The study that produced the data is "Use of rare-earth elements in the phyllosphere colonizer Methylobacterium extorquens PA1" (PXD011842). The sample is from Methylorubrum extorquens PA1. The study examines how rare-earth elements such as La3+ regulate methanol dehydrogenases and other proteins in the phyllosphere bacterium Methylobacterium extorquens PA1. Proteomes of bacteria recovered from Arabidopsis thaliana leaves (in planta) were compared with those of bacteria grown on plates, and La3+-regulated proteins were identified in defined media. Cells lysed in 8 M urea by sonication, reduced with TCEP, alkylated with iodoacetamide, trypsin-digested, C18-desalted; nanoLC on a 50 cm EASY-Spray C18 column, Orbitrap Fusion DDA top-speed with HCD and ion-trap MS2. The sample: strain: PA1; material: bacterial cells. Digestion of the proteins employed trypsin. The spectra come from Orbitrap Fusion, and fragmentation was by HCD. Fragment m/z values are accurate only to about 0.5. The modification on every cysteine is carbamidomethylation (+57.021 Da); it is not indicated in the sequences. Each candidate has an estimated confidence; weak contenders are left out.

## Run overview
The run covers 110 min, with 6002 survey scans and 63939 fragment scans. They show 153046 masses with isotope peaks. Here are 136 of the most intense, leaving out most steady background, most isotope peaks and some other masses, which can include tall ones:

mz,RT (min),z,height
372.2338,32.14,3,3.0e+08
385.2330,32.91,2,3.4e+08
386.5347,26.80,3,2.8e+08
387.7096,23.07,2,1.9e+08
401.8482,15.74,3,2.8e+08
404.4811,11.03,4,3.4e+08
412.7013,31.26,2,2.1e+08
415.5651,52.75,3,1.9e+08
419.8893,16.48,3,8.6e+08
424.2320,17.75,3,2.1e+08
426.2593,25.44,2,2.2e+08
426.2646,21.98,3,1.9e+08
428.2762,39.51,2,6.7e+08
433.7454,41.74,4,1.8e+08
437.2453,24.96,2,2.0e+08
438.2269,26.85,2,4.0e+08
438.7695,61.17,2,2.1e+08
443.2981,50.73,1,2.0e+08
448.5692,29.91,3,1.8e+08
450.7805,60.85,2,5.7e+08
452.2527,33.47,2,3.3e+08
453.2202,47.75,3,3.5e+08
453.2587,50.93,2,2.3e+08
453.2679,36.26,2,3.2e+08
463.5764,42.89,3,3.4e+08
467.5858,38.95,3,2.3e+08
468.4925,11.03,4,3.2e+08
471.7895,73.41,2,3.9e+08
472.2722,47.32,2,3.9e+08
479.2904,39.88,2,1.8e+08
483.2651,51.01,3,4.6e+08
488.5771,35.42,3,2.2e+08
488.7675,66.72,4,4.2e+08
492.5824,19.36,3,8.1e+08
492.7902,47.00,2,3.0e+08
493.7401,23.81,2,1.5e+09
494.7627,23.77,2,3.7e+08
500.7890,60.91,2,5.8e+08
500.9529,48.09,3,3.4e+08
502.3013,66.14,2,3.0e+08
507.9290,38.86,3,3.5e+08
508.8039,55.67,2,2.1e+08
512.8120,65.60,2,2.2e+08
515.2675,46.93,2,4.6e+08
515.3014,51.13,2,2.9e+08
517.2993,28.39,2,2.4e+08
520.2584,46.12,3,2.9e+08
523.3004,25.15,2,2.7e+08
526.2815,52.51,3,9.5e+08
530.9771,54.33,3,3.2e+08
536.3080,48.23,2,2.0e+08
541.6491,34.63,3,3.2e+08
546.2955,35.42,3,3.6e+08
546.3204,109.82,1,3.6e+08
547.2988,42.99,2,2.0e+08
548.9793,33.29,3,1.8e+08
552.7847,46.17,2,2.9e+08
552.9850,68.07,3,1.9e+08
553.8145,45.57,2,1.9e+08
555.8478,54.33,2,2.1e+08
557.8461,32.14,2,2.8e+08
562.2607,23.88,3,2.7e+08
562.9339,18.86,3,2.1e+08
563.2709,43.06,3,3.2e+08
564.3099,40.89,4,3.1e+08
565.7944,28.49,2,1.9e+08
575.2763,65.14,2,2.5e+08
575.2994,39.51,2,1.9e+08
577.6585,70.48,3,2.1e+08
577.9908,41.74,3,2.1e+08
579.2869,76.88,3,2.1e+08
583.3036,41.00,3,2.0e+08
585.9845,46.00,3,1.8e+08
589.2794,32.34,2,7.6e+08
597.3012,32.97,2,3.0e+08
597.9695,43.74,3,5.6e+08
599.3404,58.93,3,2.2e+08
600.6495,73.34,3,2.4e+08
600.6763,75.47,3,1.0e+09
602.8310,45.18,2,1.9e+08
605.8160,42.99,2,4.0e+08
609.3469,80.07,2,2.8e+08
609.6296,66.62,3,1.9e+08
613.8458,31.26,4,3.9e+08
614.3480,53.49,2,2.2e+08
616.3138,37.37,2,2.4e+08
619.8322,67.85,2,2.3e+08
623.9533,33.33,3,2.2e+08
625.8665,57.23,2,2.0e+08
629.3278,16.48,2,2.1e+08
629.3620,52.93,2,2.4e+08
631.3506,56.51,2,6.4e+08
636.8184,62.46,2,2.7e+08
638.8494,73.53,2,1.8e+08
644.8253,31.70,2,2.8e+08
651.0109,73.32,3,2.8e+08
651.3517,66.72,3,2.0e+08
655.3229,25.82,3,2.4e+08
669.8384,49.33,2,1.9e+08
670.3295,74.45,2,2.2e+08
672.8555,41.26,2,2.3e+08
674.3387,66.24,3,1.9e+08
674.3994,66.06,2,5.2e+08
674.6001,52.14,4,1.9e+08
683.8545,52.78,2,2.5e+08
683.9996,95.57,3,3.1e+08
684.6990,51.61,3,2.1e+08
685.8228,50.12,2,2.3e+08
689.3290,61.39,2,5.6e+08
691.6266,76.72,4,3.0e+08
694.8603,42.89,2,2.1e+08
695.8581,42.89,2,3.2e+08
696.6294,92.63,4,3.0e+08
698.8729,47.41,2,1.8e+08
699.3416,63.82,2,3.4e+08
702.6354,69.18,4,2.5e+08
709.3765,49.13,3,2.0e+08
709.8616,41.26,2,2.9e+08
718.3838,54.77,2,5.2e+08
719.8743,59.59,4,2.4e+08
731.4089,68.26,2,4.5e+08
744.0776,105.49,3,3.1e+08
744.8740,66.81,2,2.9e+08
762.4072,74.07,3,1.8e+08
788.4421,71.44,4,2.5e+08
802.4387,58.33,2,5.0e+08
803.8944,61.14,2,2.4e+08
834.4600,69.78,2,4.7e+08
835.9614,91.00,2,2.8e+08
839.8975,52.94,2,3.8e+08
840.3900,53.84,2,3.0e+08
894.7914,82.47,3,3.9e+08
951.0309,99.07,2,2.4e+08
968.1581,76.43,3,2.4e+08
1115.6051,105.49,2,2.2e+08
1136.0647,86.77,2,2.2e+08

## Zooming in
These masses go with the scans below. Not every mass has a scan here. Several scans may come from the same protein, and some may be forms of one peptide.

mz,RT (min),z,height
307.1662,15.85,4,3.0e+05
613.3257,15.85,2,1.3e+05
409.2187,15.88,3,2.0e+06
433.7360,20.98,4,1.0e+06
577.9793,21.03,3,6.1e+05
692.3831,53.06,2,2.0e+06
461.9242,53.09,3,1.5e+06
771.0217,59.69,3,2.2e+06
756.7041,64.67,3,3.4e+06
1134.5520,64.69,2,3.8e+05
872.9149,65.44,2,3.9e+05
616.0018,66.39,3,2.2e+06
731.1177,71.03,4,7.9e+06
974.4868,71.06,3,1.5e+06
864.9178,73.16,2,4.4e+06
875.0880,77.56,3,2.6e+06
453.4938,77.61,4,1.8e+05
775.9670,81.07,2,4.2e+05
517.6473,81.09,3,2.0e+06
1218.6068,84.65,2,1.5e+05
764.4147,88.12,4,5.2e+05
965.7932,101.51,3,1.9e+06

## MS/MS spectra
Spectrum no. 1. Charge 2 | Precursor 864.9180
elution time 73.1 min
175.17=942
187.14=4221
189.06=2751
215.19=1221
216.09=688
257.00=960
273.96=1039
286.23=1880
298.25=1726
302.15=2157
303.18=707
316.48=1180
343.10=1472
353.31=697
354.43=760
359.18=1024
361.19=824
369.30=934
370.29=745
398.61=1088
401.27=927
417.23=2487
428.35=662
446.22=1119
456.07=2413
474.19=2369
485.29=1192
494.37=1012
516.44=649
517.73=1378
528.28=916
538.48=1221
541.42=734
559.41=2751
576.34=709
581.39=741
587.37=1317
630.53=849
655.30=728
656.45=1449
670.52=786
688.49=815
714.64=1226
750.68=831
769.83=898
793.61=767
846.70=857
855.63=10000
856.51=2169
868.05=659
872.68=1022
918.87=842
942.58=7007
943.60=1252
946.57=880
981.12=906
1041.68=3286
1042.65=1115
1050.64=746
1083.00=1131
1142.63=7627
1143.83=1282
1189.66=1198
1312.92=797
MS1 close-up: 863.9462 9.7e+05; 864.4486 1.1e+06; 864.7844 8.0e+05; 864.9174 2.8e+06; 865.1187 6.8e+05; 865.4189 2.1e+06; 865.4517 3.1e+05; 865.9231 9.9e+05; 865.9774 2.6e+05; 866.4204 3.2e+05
Peptide candidates: {"MGIDGITVSPGYAYER": 0.99}
What each peak is: 175.17 is y1, 538.48 is y4, 855.63 is y7, 942.58 is y8, 1041.68 is y9, 1142.63 is y10, 1312.92 is y12, 714.64 is y13²⁺, 189.06 is b2, 302.15 is b3, 417.23 is b4, 474.19 is b5, 587.37 is b6, 688.49 is b7, 286.23 is y2-H2O, 456.07 is b5-H2O, 670.52 is b7-H2O, 446.22 is a5, 559.41 is a6, 943.60 is y8 M+1, 1042.65 is y9 M+1

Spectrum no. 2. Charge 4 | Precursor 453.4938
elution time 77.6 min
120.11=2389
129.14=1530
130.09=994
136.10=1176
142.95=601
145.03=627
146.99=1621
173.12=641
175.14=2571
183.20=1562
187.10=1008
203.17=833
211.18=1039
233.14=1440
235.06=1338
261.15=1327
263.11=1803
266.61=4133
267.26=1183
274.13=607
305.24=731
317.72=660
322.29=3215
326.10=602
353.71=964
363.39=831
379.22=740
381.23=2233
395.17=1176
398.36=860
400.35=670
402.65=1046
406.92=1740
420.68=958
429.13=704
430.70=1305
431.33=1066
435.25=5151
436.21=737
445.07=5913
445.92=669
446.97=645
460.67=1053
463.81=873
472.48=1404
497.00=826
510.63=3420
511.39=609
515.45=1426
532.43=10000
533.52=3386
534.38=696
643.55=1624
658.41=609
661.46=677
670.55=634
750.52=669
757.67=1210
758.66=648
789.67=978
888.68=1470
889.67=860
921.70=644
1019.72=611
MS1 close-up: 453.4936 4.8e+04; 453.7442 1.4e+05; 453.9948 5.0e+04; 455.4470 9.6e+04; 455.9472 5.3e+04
Peptide candidates: {"KRYPLVMMMEPLFR": 0.99}
What each peak is: 175.14 is y1, 322.29 is y2, 435.25 is y3, 532.43 is y4, 266.61 is y4²⁺, 661.46 is y5, 658.41 is b5, 757.67 is b6, 888.68 is b7, 445.07 is b7²⁺, 1019.72 is b8, 510.63 is b8²⁺, 305.24 is y2-NH3, 515.45 is y4-NH3, 431.33 is b3-NH3, 120.11 is imm. F, 136.10 is imm. Y, 436.21 is y3 M+1, 533.52 is y4 M+1, 758.66 is b6 M+1, 889.67 is b7 M+1

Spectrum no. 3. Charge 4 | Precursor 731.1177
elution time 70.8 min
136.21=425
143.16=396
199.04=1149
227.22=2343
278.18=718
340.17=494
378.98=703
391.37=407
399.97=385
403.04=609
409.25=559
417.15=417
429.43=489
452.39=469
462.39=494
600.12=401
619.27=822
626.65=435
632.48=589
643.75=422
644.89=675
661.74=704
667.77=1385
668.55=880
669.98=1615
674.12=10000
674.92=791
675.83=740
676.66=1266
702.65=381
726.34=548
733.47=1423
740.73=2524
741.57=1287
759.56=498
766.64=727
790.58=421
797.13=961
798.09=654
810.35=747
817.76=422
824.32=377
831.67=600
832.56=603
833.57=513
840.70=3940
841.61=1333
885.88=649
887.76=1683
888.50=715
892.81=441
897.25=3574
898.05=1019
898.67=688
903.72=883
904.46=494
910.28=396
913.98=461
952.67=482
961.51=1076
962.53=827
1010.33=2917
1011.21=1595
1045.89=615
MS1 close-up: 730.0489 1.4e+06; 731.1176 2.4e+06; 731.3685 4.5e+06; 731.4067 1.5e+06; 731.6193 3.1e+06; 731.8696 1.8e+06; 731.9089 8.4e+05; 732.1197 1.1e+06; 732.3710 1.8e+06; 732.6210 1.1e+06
Peptide candidates: {"GIKTEGDMAPEISLENQRPAEFVFSR": 0.99}
What each peak is: 409.25 is y3, 619.27 is y10²⁺, 797.13 is y13²⁺, 840.70 is y14²⁺, 897.25 is y15²⁺, 961.51 is y16²⁺, 1010.33 is y17²⁺, 674.12 is y17³⁺, 887.76 is b24³⁺, 143.16 is a2

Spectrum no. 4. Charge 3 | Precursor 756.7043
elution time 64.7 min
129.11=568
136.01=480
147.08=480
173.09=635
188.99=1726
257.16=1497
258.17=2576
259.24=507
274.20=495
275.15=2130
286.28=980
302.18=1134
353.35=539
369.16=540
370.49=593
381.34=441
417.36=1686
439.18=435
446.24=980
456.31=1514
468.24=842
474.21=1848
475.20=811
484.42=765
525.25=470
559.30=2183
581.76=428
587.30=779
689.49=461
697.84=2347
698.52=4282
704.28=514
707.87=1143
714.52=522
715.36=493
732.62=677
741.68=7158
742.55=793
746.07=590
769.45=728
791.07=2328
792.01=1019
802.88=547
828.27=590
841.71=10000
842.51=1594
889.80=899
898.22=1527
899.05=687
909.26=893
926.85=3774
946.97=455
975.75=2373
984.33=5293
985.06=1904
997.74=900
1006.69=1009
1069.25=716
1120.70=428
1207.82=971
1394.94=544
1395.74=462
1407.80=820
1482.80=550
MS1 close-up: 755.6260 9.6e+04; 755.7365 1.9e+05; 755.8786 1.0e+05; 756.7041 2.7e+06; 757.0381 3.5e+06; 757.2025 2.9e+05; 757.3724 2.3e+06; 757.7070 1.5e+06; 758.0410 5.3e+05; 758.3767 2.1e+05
Relative to scan 1, the neutral mass is about 539.27 Da heavier. The peaks in common include that scan's b2, b3, b4, b5 and b6. Moved by the same mass, divided by the ion's charge: scan 1's y1 to 714.52 (y6 here), y7 to 1394.94 (y12 here), y13²⁺ to 984.33 (y18²⁺ here).
Peptide candidates: {"MGIDGITVSPGYAYERAPDQK": 0.99}
What each peak is: 147.08 is y1, 275.15 is y2, 714.52 is y6, 1006.69 is y8, 1394.94 is y12, 697.84 is y12²⁺, 741.68 is y13²⁺, 791.07 is y14²⁺, 841.71 is y15²⁺, 898.22 is y16²⁺, 926.85 is y17²⁺, 984.33 is y18²⁺, 1069.25 is y20²⁺, 188.99 is b2, 302.18 is b3, 417.36 is b4, 474.21 is b5, 587.30 is b6, 997.74 is b19²⁺, 129.11 is y1-H2O, 257.16 is y2-H2O, 258.17 is y2-NH3, 456.31 is b5-H2O, 1407.80 is b14-H2O, 704.28 is b14-H2O²⁺, 274.20 is a3, 446.24 is a5, 559.30 is a6, 136.01 is imm. Y, 475.20 is b5 M+1, 1395.74 is y12 M+1

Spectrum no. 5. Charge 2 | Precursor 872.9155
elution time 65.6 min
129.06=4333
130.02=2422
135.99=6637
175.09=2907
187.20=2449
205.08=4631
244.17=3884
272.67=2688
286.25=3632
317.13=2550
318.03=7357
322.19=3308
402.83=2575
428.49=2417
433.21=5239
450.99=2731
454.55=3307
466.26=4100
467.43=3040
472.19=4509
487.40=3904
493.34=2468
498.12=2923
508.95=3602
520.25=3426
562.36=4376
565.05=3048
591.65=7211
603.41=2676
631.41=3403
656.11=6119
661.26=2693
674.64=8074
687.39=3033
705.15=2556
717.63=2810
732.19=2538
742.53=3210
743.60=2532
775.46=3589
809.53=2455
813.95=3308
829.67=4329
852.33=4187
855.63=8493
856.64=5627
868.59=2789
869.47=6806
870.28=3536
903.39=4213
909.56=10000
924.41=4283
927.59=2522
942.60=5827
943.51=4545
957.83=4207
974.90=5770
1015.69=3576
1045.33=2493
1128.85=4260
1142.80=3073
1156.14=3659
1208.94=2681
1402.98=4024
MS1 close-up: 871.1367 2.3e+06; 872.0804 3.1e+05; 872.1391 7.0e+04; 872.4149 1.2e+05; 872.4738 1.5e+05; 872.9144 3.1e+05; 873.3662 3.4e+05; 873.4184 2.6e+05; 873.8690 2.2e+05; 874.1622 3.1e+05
Against scan 1, this peptide measures about 15.99 Da heavier. Shared peaks include scan 1's y1, y7, y8 and y10. Moved by the same mass: that scan's b2 to 205.08, b3 to 318.03, b4 to 433.21, b6 to 603.41.
Peptide candidates: {"M(ox)GIDGITVSPGYAYER": 0.99}
What each peak is: 175.09 is y1, 855.63 is y7, 942.60 is y8, 1142.80 is y10, 205.08 is b2, 318.03 is b3, 433.21 is b4, 603.41 is b6, 187.20 is b2-H2O, 472.19 is b5-H2O or y8²⁺, 135.99 is imm. Y, 856.64 is y7 M+1

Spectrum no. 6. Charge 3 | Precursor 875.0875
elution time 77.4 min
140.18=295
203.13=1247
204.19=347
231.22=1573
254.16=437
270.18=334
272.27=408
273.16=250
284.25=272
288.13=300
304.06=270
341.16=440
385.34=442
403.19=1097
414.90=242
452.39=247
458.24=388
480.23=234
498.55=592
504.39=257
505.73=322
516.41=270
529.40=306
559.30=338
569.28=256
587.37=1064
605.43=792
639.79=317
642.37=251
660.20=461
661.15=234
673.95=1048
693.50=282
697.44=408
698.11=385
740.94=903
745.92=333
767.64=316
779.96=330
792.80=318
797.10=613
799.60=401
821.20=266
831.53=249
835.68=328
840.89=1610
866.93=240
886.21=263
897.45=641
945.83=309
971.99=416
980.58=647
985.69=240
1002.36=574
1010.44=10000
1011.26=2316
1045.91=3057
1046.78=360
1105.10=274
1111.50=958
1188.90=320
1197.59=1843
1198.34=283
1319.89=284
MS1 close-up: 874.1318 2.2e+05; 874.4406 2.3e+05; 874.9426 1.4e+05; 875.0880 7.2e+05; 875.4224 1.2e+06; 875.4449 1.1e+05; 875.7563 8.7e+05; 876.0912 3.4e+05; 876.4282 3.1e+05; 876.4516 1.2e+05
Compared with scan 3, this peptide measures about 298.20 Da lighter. Recurring here: that scan's y13²⁺, y14²⁺, y17²⁺ and y17³⁺.
Peptide candidates: {"TEGDMAPEISLENQRPAEFVFSR": 0.90}
What each peak is: 797.10 is y13²⁺, 840.89 is y14²⁺, 1010.44 is y17²⁺, 673.95 is y17³⁺, 1045.91 is y18²⁺, 1111.50 is y19²⁺, 231.22 is b2, 288.13 is b3, 403.19 is b4, 605.43 is b6, 270.18 is b3-H2O, 587.37 is b6-H2O, 203.13 is a2

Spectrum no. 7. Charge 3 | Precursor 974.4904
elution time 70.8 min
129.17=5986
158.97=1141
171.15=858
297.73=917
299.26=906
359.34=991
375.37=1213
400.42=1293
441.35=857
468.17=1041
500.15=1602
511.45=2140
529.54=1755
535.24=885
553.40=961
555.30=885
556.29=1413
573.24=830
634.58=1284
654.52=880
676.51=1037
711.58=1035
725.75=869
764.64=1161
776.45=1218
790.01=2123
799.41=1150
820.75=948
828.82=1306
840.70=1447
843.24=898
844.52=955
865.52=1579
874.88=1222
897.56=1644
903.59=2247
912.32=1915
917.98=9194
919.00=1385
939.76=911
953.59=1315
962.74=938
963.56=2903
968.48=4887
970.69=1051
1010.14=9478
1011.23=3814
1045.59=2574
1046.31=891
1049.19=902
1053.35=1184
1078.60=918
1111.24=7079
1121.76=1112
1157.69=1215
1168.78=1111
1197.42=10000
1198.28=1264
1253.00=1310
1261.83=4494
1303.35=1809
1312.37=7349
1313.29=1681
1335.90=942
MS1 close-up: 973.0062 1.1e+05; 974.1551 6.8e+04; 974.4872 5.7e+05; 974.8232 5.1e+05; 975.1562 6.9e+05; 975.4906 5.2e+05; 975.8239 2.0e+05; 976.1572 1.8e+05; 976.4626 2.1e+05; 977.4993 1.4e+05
Against scan 6, this peptide measures about 298.21 Da heavier. Recurring here: that scan's y14²⁺, y17²⁺, y18²⁺ and y19²⁺. Shifted by that mass: scan 6's b6 to 903.59 (b9 here).
Peptide candidates: {"GIKTEGDMAPEISLENQRPAEFVFSR": 0.90}
What each peak is: 840.70 is y14²⁺, 1010.14 is y17²⁺, 1045.59 is y18²⁺, 1111.24 is y19²⁺, 1168.78 is y20²⁺, 1197.42 is y21²⁺, 1261.83 is y22²⁺, 1312.37 is y23²⁺, 917.98 is y24³⁺, 171.15 is b2, 299.26 is b3, 400.42 is b4, 903.59 is b9, 968.48 is prec-H2O³⁺

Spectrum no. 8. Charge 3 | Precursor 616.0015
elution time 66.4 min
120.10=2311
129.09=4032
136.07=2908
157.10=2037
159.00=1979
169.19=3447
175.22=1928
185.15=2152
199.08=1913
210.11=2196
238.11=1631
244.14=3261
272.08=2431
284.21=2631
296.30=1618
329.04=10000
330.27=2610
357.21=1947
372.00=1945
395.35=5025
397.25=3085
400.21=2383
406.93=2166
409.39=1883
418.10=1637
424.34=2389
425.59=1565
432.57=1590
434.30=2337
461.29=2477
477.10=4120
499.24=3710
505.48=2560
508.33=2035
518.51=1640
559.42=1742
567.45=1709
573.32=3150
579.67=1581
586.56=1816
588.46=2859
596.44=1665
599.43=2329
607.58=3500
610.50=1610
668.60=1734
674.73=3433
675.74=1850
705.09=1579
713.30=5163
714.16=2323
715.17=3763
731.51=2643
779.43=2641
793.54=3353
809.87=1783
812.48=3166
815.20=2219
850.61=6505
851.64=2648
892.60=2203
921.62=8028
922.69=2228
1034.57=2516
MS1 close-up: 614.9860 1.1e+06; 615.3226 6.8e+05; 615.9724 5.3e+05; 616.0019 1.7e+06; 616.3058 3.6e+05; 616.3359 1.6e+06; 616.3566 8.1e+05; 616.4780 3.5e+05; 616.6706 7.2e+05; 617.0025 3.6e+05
Peptide candidates: {"ECGAPVVVIAGGEPLLHK": 0.99}
What each peak is: 284.21 is y2, 397.25 is y3, 607.58 is y5, 793.54 is y7, 921.62 is y9, 461.29 is y9²⁺, 1034.57 is y10, 567.45 is y11²⁺, 715.17 is y14²⁺, 477.10 is y14³⁺, 573.32 is y17³⁺, 713.30 is b7, 812.48 is b8, 499.24 is b10²⁺, 129.09 is y1-H2O, 400.21 is b4-H2O, 850.61 is y8 or b17²⁺, 714.16 is b7 M+1, 922.69 is y9 M+1

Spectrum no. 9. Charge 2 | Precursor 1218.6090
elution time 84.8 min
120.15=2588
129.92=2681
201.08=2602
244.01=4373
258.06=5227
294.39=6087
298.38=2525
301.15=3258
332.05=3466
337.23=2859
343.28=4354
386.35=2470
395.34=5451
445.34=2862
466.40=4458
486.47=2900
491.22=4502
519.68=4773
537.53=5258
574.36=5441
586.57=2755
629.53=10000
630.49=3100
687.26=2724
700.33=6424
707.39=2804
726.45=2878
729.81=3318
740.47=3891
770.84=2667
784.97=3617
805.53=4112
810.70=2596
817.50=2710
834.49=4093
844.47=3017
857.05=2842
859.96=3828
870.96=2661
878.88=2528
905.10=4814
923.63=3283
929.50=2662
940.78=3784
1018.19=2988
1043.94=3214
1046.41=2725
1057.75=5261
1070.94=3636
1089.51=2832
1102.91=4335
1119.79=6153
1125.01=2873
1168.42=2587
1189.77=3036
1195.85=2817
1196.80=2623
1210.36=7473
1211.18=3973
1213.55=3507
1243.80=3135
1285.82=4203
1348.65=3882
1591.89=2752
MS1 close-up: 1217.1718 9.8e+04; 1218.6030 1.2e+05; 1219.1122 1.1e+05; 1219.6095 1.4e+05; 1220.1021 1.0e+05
Peptide candidates: {"TVFGWQKPCYLLGEGYAATFK": 0.90}
What each peak is: 294.39 is y2, 395.34 is y3, 466.40 is y4, 537.53 is y5, 700.33 is y6, 923.63 is y16²⁺, 1168.42 is y20²⁺, 201.08 is b2, 120.15 is imm. F

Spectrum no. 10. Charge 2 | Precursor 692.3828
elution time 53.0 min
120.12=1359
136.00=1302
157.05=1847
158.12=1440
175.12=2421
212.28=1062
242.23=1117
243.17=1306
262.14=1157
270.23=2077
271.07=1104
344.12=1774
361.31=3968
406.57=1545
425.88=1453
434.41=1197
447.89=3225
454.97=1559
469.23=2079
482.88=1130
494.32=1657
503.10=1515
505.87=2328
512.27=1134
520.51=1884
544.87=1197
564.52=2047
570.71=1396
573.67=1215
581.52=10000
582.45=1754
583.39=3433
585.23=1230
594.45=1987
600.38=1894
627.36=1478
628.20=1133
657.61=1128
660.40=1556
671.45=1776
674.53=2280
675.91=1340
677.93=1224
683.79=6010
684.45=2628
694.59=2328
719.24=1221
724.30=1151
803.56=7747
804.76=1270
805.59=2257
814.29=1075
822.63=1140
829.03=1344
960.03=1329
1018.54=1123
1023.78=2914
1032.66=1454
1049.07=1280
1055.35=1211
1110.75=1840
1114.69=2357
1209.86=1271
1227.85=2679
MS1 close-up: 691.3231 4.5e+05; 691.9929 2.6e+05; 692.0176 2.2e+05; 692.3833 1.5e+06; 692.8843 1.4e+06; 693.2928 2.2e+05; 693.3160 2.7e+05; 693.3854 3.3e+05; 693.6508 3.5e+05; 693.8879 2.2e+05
Peptide candidates: {"RLPVDEALESVR": 0.99}
What each peak is: 175.12 is y1, 361.31 is y3, 674.53 is y6, 803.56 is y7, 1114.69 is y10, 1227.85 is y11, 270.23 is b2, 581.52 is b5, 447.89 is b8²⁺, 1023.78 is b9, 1110.75 is b10, 1209.86 is b11, 564.52 is b5-NH3, 242.23 is a2, 683.79 is prec-H2O²⁺, 582.45 is b5 M+1

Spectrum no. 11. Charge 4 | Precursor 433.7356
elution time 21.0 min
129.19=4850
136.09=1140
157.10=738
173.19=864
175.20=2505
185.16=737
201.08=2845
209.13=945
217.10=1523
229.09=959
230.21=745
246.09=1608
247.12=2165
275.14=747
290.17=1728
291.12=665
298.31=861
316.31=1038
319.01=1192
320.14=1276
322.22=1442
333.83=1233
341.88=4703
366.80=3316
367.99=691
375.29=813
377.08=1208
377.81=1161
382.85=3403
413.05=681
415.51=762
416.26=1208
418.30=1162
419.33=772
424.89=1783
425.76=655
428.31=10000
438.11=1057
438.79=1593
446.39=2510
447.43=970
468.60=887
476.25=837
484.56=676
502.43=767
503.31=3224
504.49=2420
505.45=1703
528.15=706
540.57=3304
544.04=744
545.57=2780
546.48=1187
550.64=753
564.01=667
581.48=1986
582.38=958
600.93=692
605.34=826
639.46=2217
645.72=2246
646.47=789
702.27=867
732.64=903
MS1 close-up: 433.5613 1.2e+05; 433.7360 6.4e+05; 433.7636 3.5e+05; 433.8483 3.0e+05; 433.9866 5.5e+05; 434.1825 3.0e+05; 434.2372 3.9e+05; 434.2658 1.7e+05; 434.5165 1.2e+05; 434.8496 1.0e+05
Peptide candidates: {"LSEIKASGVDTKQEAR": 0.99}
What each peak is: 175.20 is y1, 246.09 is y2, 375.29 is y3, 503.31 is y4, 366.80 is y6²⁺, 502.43 is y9²⁺, 581.48 is y11²⁺, 645.72 is y12²⁺, 702.27 is y13²⁺, 540.57 is y15³⁺, 201.08 is b2, 157.10 is y1-H2O, 229.09 is y2-NH3, 173.19 is a2, 316.31 is y5²⁺ or y8³⁺

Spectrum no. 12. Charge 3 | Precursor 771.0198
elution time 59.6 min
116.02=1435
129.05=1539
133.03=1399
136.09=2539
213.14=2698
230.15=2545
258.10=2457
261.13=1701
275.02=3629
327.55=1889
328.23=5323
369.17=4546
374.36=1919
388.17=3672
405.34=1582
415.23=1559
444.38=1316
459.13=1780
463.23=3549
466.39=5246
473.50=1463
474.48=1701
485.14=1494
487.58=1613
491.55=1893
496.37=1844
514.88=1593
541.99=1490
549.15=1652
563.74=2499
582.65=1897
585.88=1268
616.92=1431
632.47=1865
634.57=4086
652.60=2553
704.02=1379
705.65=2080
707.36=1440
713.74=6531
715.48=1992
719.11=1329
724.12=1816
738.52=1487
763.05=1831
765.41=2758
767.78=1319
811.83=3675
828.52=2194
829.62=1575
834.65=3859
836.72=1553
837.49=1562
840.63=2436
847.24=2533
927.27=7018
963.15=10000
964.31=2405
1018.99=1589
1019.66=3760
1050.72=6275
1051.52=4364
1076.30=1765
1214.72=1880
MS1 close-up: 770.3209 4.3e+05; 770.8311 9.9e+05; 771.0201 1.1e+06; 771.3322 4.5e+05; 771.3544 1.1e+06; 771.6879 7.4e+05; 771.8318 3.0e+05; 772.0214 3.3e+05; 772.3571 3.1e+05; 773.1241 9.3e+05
Peptide candidates: {"CNLACAGCGKIDYPDEILNK": 0.99}
What each peak is: 261.13 is y2, 374.36 is y3, 828.52 is y7, 496.37 is y8²⁺, 811.83 is y14²⁺, 847.24 is y15²⁺, 927.27 is y16²⁺, 1018.99 is y18²⁺, 1076.30 is y19²⁺, 275.02 is b2, 388.17 is b3, 459.13 is b4, 129.05 is y1-H2O, 258.10 is b2-NH3, 133.03 is a1, 136.09 is imm. Y

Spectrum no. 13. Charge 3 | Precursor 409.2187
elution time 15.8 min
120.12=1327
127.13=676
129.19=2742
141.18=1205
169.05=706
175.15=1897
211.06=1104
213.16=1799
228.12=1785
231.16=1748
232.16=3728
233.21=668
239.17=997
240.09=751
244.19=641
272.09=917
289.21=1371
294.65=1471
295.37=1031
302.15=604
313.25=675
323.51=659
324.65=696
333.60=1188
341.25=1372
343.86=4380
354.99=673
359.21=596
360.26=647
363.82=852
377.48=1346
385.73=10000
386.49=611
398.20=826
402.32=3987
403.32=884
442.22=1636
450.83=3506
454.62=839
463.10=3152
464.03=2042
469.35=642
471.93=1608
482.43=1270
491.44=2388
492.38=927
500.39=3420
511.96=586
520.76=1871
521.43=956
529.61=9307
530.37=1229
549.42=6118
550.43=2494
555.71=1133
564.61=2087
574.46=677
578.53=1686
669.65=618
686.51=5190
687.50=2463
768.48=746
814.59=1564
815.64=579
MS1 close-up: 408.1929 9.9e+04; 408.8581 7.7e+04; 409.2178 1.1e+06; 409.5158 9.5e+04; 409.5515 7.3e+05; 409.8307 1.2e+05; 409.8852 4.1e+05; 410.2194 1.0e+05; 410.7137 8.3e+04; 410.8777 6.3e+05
Peptide candidates: {"APDQKHFLNR": 0.99}
What each peak is: 175.15 is y1, 289.21 is y2, 402.32 is y3, 549.42 is y4, 686.51 is y5, 343.86 is y5²⁺, 814.59 is y6, 471.93 is y7²⁺, 529.61 is y8²⁺, 385.73 is y9³⁺, 169.05 is b2, 469.35 is b8²⁺, 141.18 is a2, 120.12 is imm. F, 403.32 is y3 M+1, 550.43 is y4 M+1, 687.50 is y5 M+1, 815.64 is y6 M+1

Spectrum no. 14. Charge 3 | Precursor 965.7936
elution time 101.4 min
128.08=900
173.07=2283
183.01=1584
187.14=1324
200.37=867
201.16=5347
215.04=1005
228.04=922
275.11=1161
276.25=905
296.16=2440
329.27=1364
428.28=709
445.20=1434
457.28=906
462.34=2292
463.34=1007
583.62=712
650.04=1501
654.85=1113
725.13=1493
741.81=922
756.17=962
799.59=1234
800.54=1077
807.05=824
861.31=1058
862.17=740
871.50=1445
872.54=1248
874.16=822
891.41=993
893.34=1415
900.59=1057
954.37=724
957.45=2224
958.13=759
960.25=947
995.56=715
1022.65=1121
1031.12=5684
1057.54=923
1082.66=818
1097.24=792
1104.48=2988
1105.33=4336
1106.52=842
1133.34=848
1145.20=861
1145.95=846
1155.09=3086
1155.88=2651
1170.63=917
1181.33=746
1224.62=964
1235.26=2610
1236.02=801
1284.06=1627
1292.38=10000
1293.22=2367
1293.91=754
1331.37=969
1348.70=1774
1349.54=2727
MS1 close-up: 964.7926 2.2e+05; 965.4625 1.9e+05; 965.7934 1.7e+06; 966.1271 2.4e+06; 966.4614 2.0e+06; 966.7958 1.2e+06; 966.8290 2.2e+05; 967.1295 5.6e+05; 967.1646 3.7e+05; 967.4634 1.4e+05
Peptide candidates: {"VTINCTFFNNSSPDKIADFFDSVTR": 0.99}
What each peak is: 462.34 is y4, 871.50 is y7, 1057.54 is y9, 1170.63 is y10, 756.17 is y13²⁺, 957.45 is y17²⁺, 1104.48 is y19²⁺, 201.16 is b2, 428.28 is b4, 741.81 is b13²⁺, 445.20 is y4-NH3, 296.16 is b3-H2O, 173.07 is a2, 650.04 is y11²⁺ or b11²⁺, 799.59 is y14²⁺ or b14²⁺

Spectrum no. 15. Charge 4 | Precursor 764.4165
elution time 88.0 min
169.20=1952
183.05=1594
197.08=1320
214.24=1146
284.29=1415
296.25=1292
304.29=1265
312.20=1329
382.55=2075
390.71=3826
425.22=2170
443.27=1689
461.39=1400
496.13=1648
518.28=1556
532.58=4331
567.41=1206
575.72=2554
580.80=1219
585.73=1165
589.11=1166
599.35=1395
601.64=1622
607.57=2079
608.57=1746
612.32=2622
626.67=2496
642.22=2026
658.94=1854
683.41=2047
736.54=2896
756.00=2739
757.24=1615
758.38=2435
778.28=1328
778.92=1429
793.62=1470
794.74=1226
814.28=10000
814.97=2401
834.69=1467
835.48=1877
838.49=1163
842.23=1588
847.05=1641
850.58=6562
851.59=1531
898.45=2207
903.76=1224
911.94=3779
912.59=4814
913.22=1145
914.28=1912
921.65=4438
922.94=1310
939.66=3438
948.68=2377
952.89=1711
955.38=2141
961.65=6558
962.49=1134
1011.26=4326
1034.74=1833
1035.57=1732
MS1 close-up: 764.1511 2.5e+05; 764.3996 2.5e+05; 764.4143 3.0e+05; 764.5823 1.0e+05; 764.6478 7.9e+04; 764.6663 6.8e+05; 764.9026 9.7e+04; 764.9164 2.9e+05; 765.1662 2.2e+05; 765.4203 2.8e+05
Against scan 8, this peptide measures about 1208.65 Da heavier. Recurring here: scan 8's y2, y5, y7, y9 and y10.
Peptide candidates: {"LPVDEALESVRECGAPVVVIAGGEPLLHK": 0.99}
What each peak is: 284.29 is y2, 607.57 is y5, 736.54 is y6, 793.62 is y7, 850.58 is y8, 921.65 is y9, 1034.74 is y10, 425.22 is b4, 814.28 is b15²⁺, 911.94 is b17²⁺, 961.65 is b18²⁺, 1011.26 is b19²⁺, 851.59 is y8 M+1

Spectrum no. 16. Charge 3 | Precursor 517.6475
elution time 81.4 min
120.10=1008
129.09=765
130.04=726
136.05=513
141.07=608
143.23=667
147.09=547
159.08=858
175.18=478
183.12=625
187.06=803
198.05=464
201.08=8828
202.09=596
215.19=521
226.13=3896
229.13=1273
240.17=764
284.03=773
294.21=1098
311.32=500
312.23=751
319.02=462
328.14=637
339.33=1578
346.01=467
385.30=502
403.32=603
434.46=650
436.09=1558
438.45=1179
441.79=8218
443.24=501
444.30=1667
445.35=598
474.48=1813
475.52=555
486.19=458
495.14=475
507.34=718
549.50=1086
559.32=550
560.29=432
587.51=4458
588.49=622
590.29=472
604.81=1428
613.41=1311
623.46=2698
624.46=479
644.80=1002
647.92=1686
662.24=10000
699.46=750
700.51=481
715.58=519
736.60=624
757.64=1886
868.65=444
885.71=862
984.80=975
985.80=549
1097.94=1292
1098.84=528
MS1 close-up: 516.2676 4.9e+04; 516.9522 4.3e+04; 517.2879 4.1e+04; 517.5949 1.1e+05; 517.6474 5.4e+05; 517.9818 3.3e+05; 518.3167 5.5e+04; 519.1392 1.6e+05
Peptide candidates: {"DLPQIVQGIIAQKK": 0.99}
What each peak is: 403.32 is y3, 474.48 is y4, 587.51 is y5, 757.64 is y7, 885.71 is y8, 984.80 is y9, 1097.94 is y10, 613.41 is y11²⁺, 662.24 is y12²⁺, 441.79 is y12³⁺, 229.13 is b2, 868.65 is y8-NH3, 201.08 is a2, 549.50 is y10²⁺ or b5-H2O, 475.52 is y4 M+1, 588.49 is y5 M+1, 985.80 is y9 M+1, 1098.84 is y10 M+1

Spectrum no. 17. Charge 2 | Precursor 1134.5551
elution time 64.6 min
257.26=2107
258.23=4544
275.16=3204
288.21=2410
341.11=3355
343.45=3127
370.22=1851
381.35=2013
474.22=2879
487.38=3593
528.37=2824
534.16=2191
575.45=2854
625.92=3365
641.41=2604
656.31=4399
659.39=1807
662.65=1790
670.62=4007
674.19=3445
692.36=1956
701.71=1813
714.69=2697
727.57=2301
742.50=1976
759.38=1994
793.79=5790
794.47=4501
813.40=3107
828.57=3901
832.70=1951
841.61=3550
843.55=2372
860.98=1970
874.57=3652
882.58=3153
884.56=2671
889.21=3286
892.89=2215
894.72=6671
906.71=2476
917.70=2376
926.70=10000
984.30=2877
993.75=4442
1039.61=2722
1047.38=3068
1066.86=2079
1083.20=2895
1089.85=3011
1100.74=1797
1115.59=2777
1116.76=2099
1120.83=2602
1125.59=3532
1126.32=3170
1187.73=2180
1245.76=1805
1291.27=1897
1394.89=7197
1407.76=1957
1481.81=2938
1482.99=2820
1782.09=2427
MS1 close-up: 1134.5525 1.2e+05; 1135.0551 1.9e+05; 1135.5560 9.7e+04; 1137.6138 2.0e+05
The same neutral mass as scan 4, in a different charge state and at about the same time. The peaks in common include scan 4's b5, y2, y6, y12, y15²⁺, y17²⁺ and y18²⁺.
Peptide candidates: {"MGIDGITVSPGYAYERAPDQK": 0.99}
What each peak is: 275.16 is y2, 487.38 is y4, 714.69 is y6, 843.55 is y7, 1394.89 is y12, 1481.81 is y13, 841.61 is y15²⁺, 926.70 is y17²⁺, 984.30 is y18²⁺, 474.22 is b5, 874.57 is b9, 1782.09 is b17, 257.26 is y2-H2O, 832.70 is y15-H2O²⁺, 917.70 is y17-H2O²⁺, 1407.76 is b14-H2O, 759.38 is a8, 1125.59 is prec-H2O²⁺, 1482.99 is y13 M+1

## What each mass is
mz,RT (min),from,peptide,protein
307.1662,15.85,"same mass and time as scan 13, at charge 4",APDQKHFLNR,hpnH
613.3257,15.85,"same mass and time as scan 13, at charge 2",APDQKHFLNR,hpnH
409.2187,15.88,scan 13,APDQKHFLNR,hpnH
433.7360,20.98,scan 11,LSEIKASGVDTKQEAR,hpnH
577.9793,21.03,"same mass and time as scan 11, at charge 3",LSEIKASGVDTKQEAR,hpnH
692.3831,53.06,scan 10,RLPVDEALESVR,hpnH
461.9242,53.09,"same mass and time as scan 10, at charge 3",RLPVDEALESVR,hpnH
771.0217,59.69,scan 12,CNLACAGCGKIDYPDEILNK,hpnH
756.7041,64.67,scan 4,MGIDGITVSPGYAYERAPDQK,hpnH
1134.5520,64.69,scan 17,MGIDGITVSPGYAYERAPDQK,hpnH
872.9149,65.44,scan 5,M(ox)GIDGITVSPGYAYER,hpnH
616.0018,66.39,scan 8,ECGAPVVVIAGGEPLLHK,hpnH
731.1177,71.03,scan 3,GIKTEGDMAPEISLENQRPAEFVFSR,hpnH
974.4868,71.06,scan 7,GIKTEGDMAPEISLENQRPAEFVFSR,hpnH
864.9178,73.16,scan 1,MGIDGITVSPGYAYER,hpnH
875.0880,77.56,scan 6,TEGDMAPEISLENQRPAEFVFSR,hpnH
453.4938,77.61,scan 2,KRYPLVMMMEPLFR,hpnH
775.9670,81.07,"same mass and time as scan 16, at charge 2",DLPQIVQGIIAQKK,hpnH
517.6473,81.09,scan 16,DLPQIVQGIIAQKK,hpnH
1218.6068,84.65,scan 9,TVFGWQKPCYLLGEGYAATFK,hpnH
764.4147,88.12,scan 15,LPVDEALESVRECGAPVVVIAGGEPLLHK,hpnH
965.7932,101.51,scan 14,VTINCTFFNNSSPDKIADFFDSVTR,hpnH

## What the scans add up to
- Scans 1, 2, 3, 4, 5, 6, 7, 8, 9, 10, 11, 12, 13, 14, 15, 16 and 17: 14 peptides of Adenosyl-hopene transferase HpnH (hpnH, A0A1S1P3Y7, Methylorubrum extorquens). These scans cover residues 24-101, 165-215, 266-286, 336-361 and 367-382 of its 387 residues.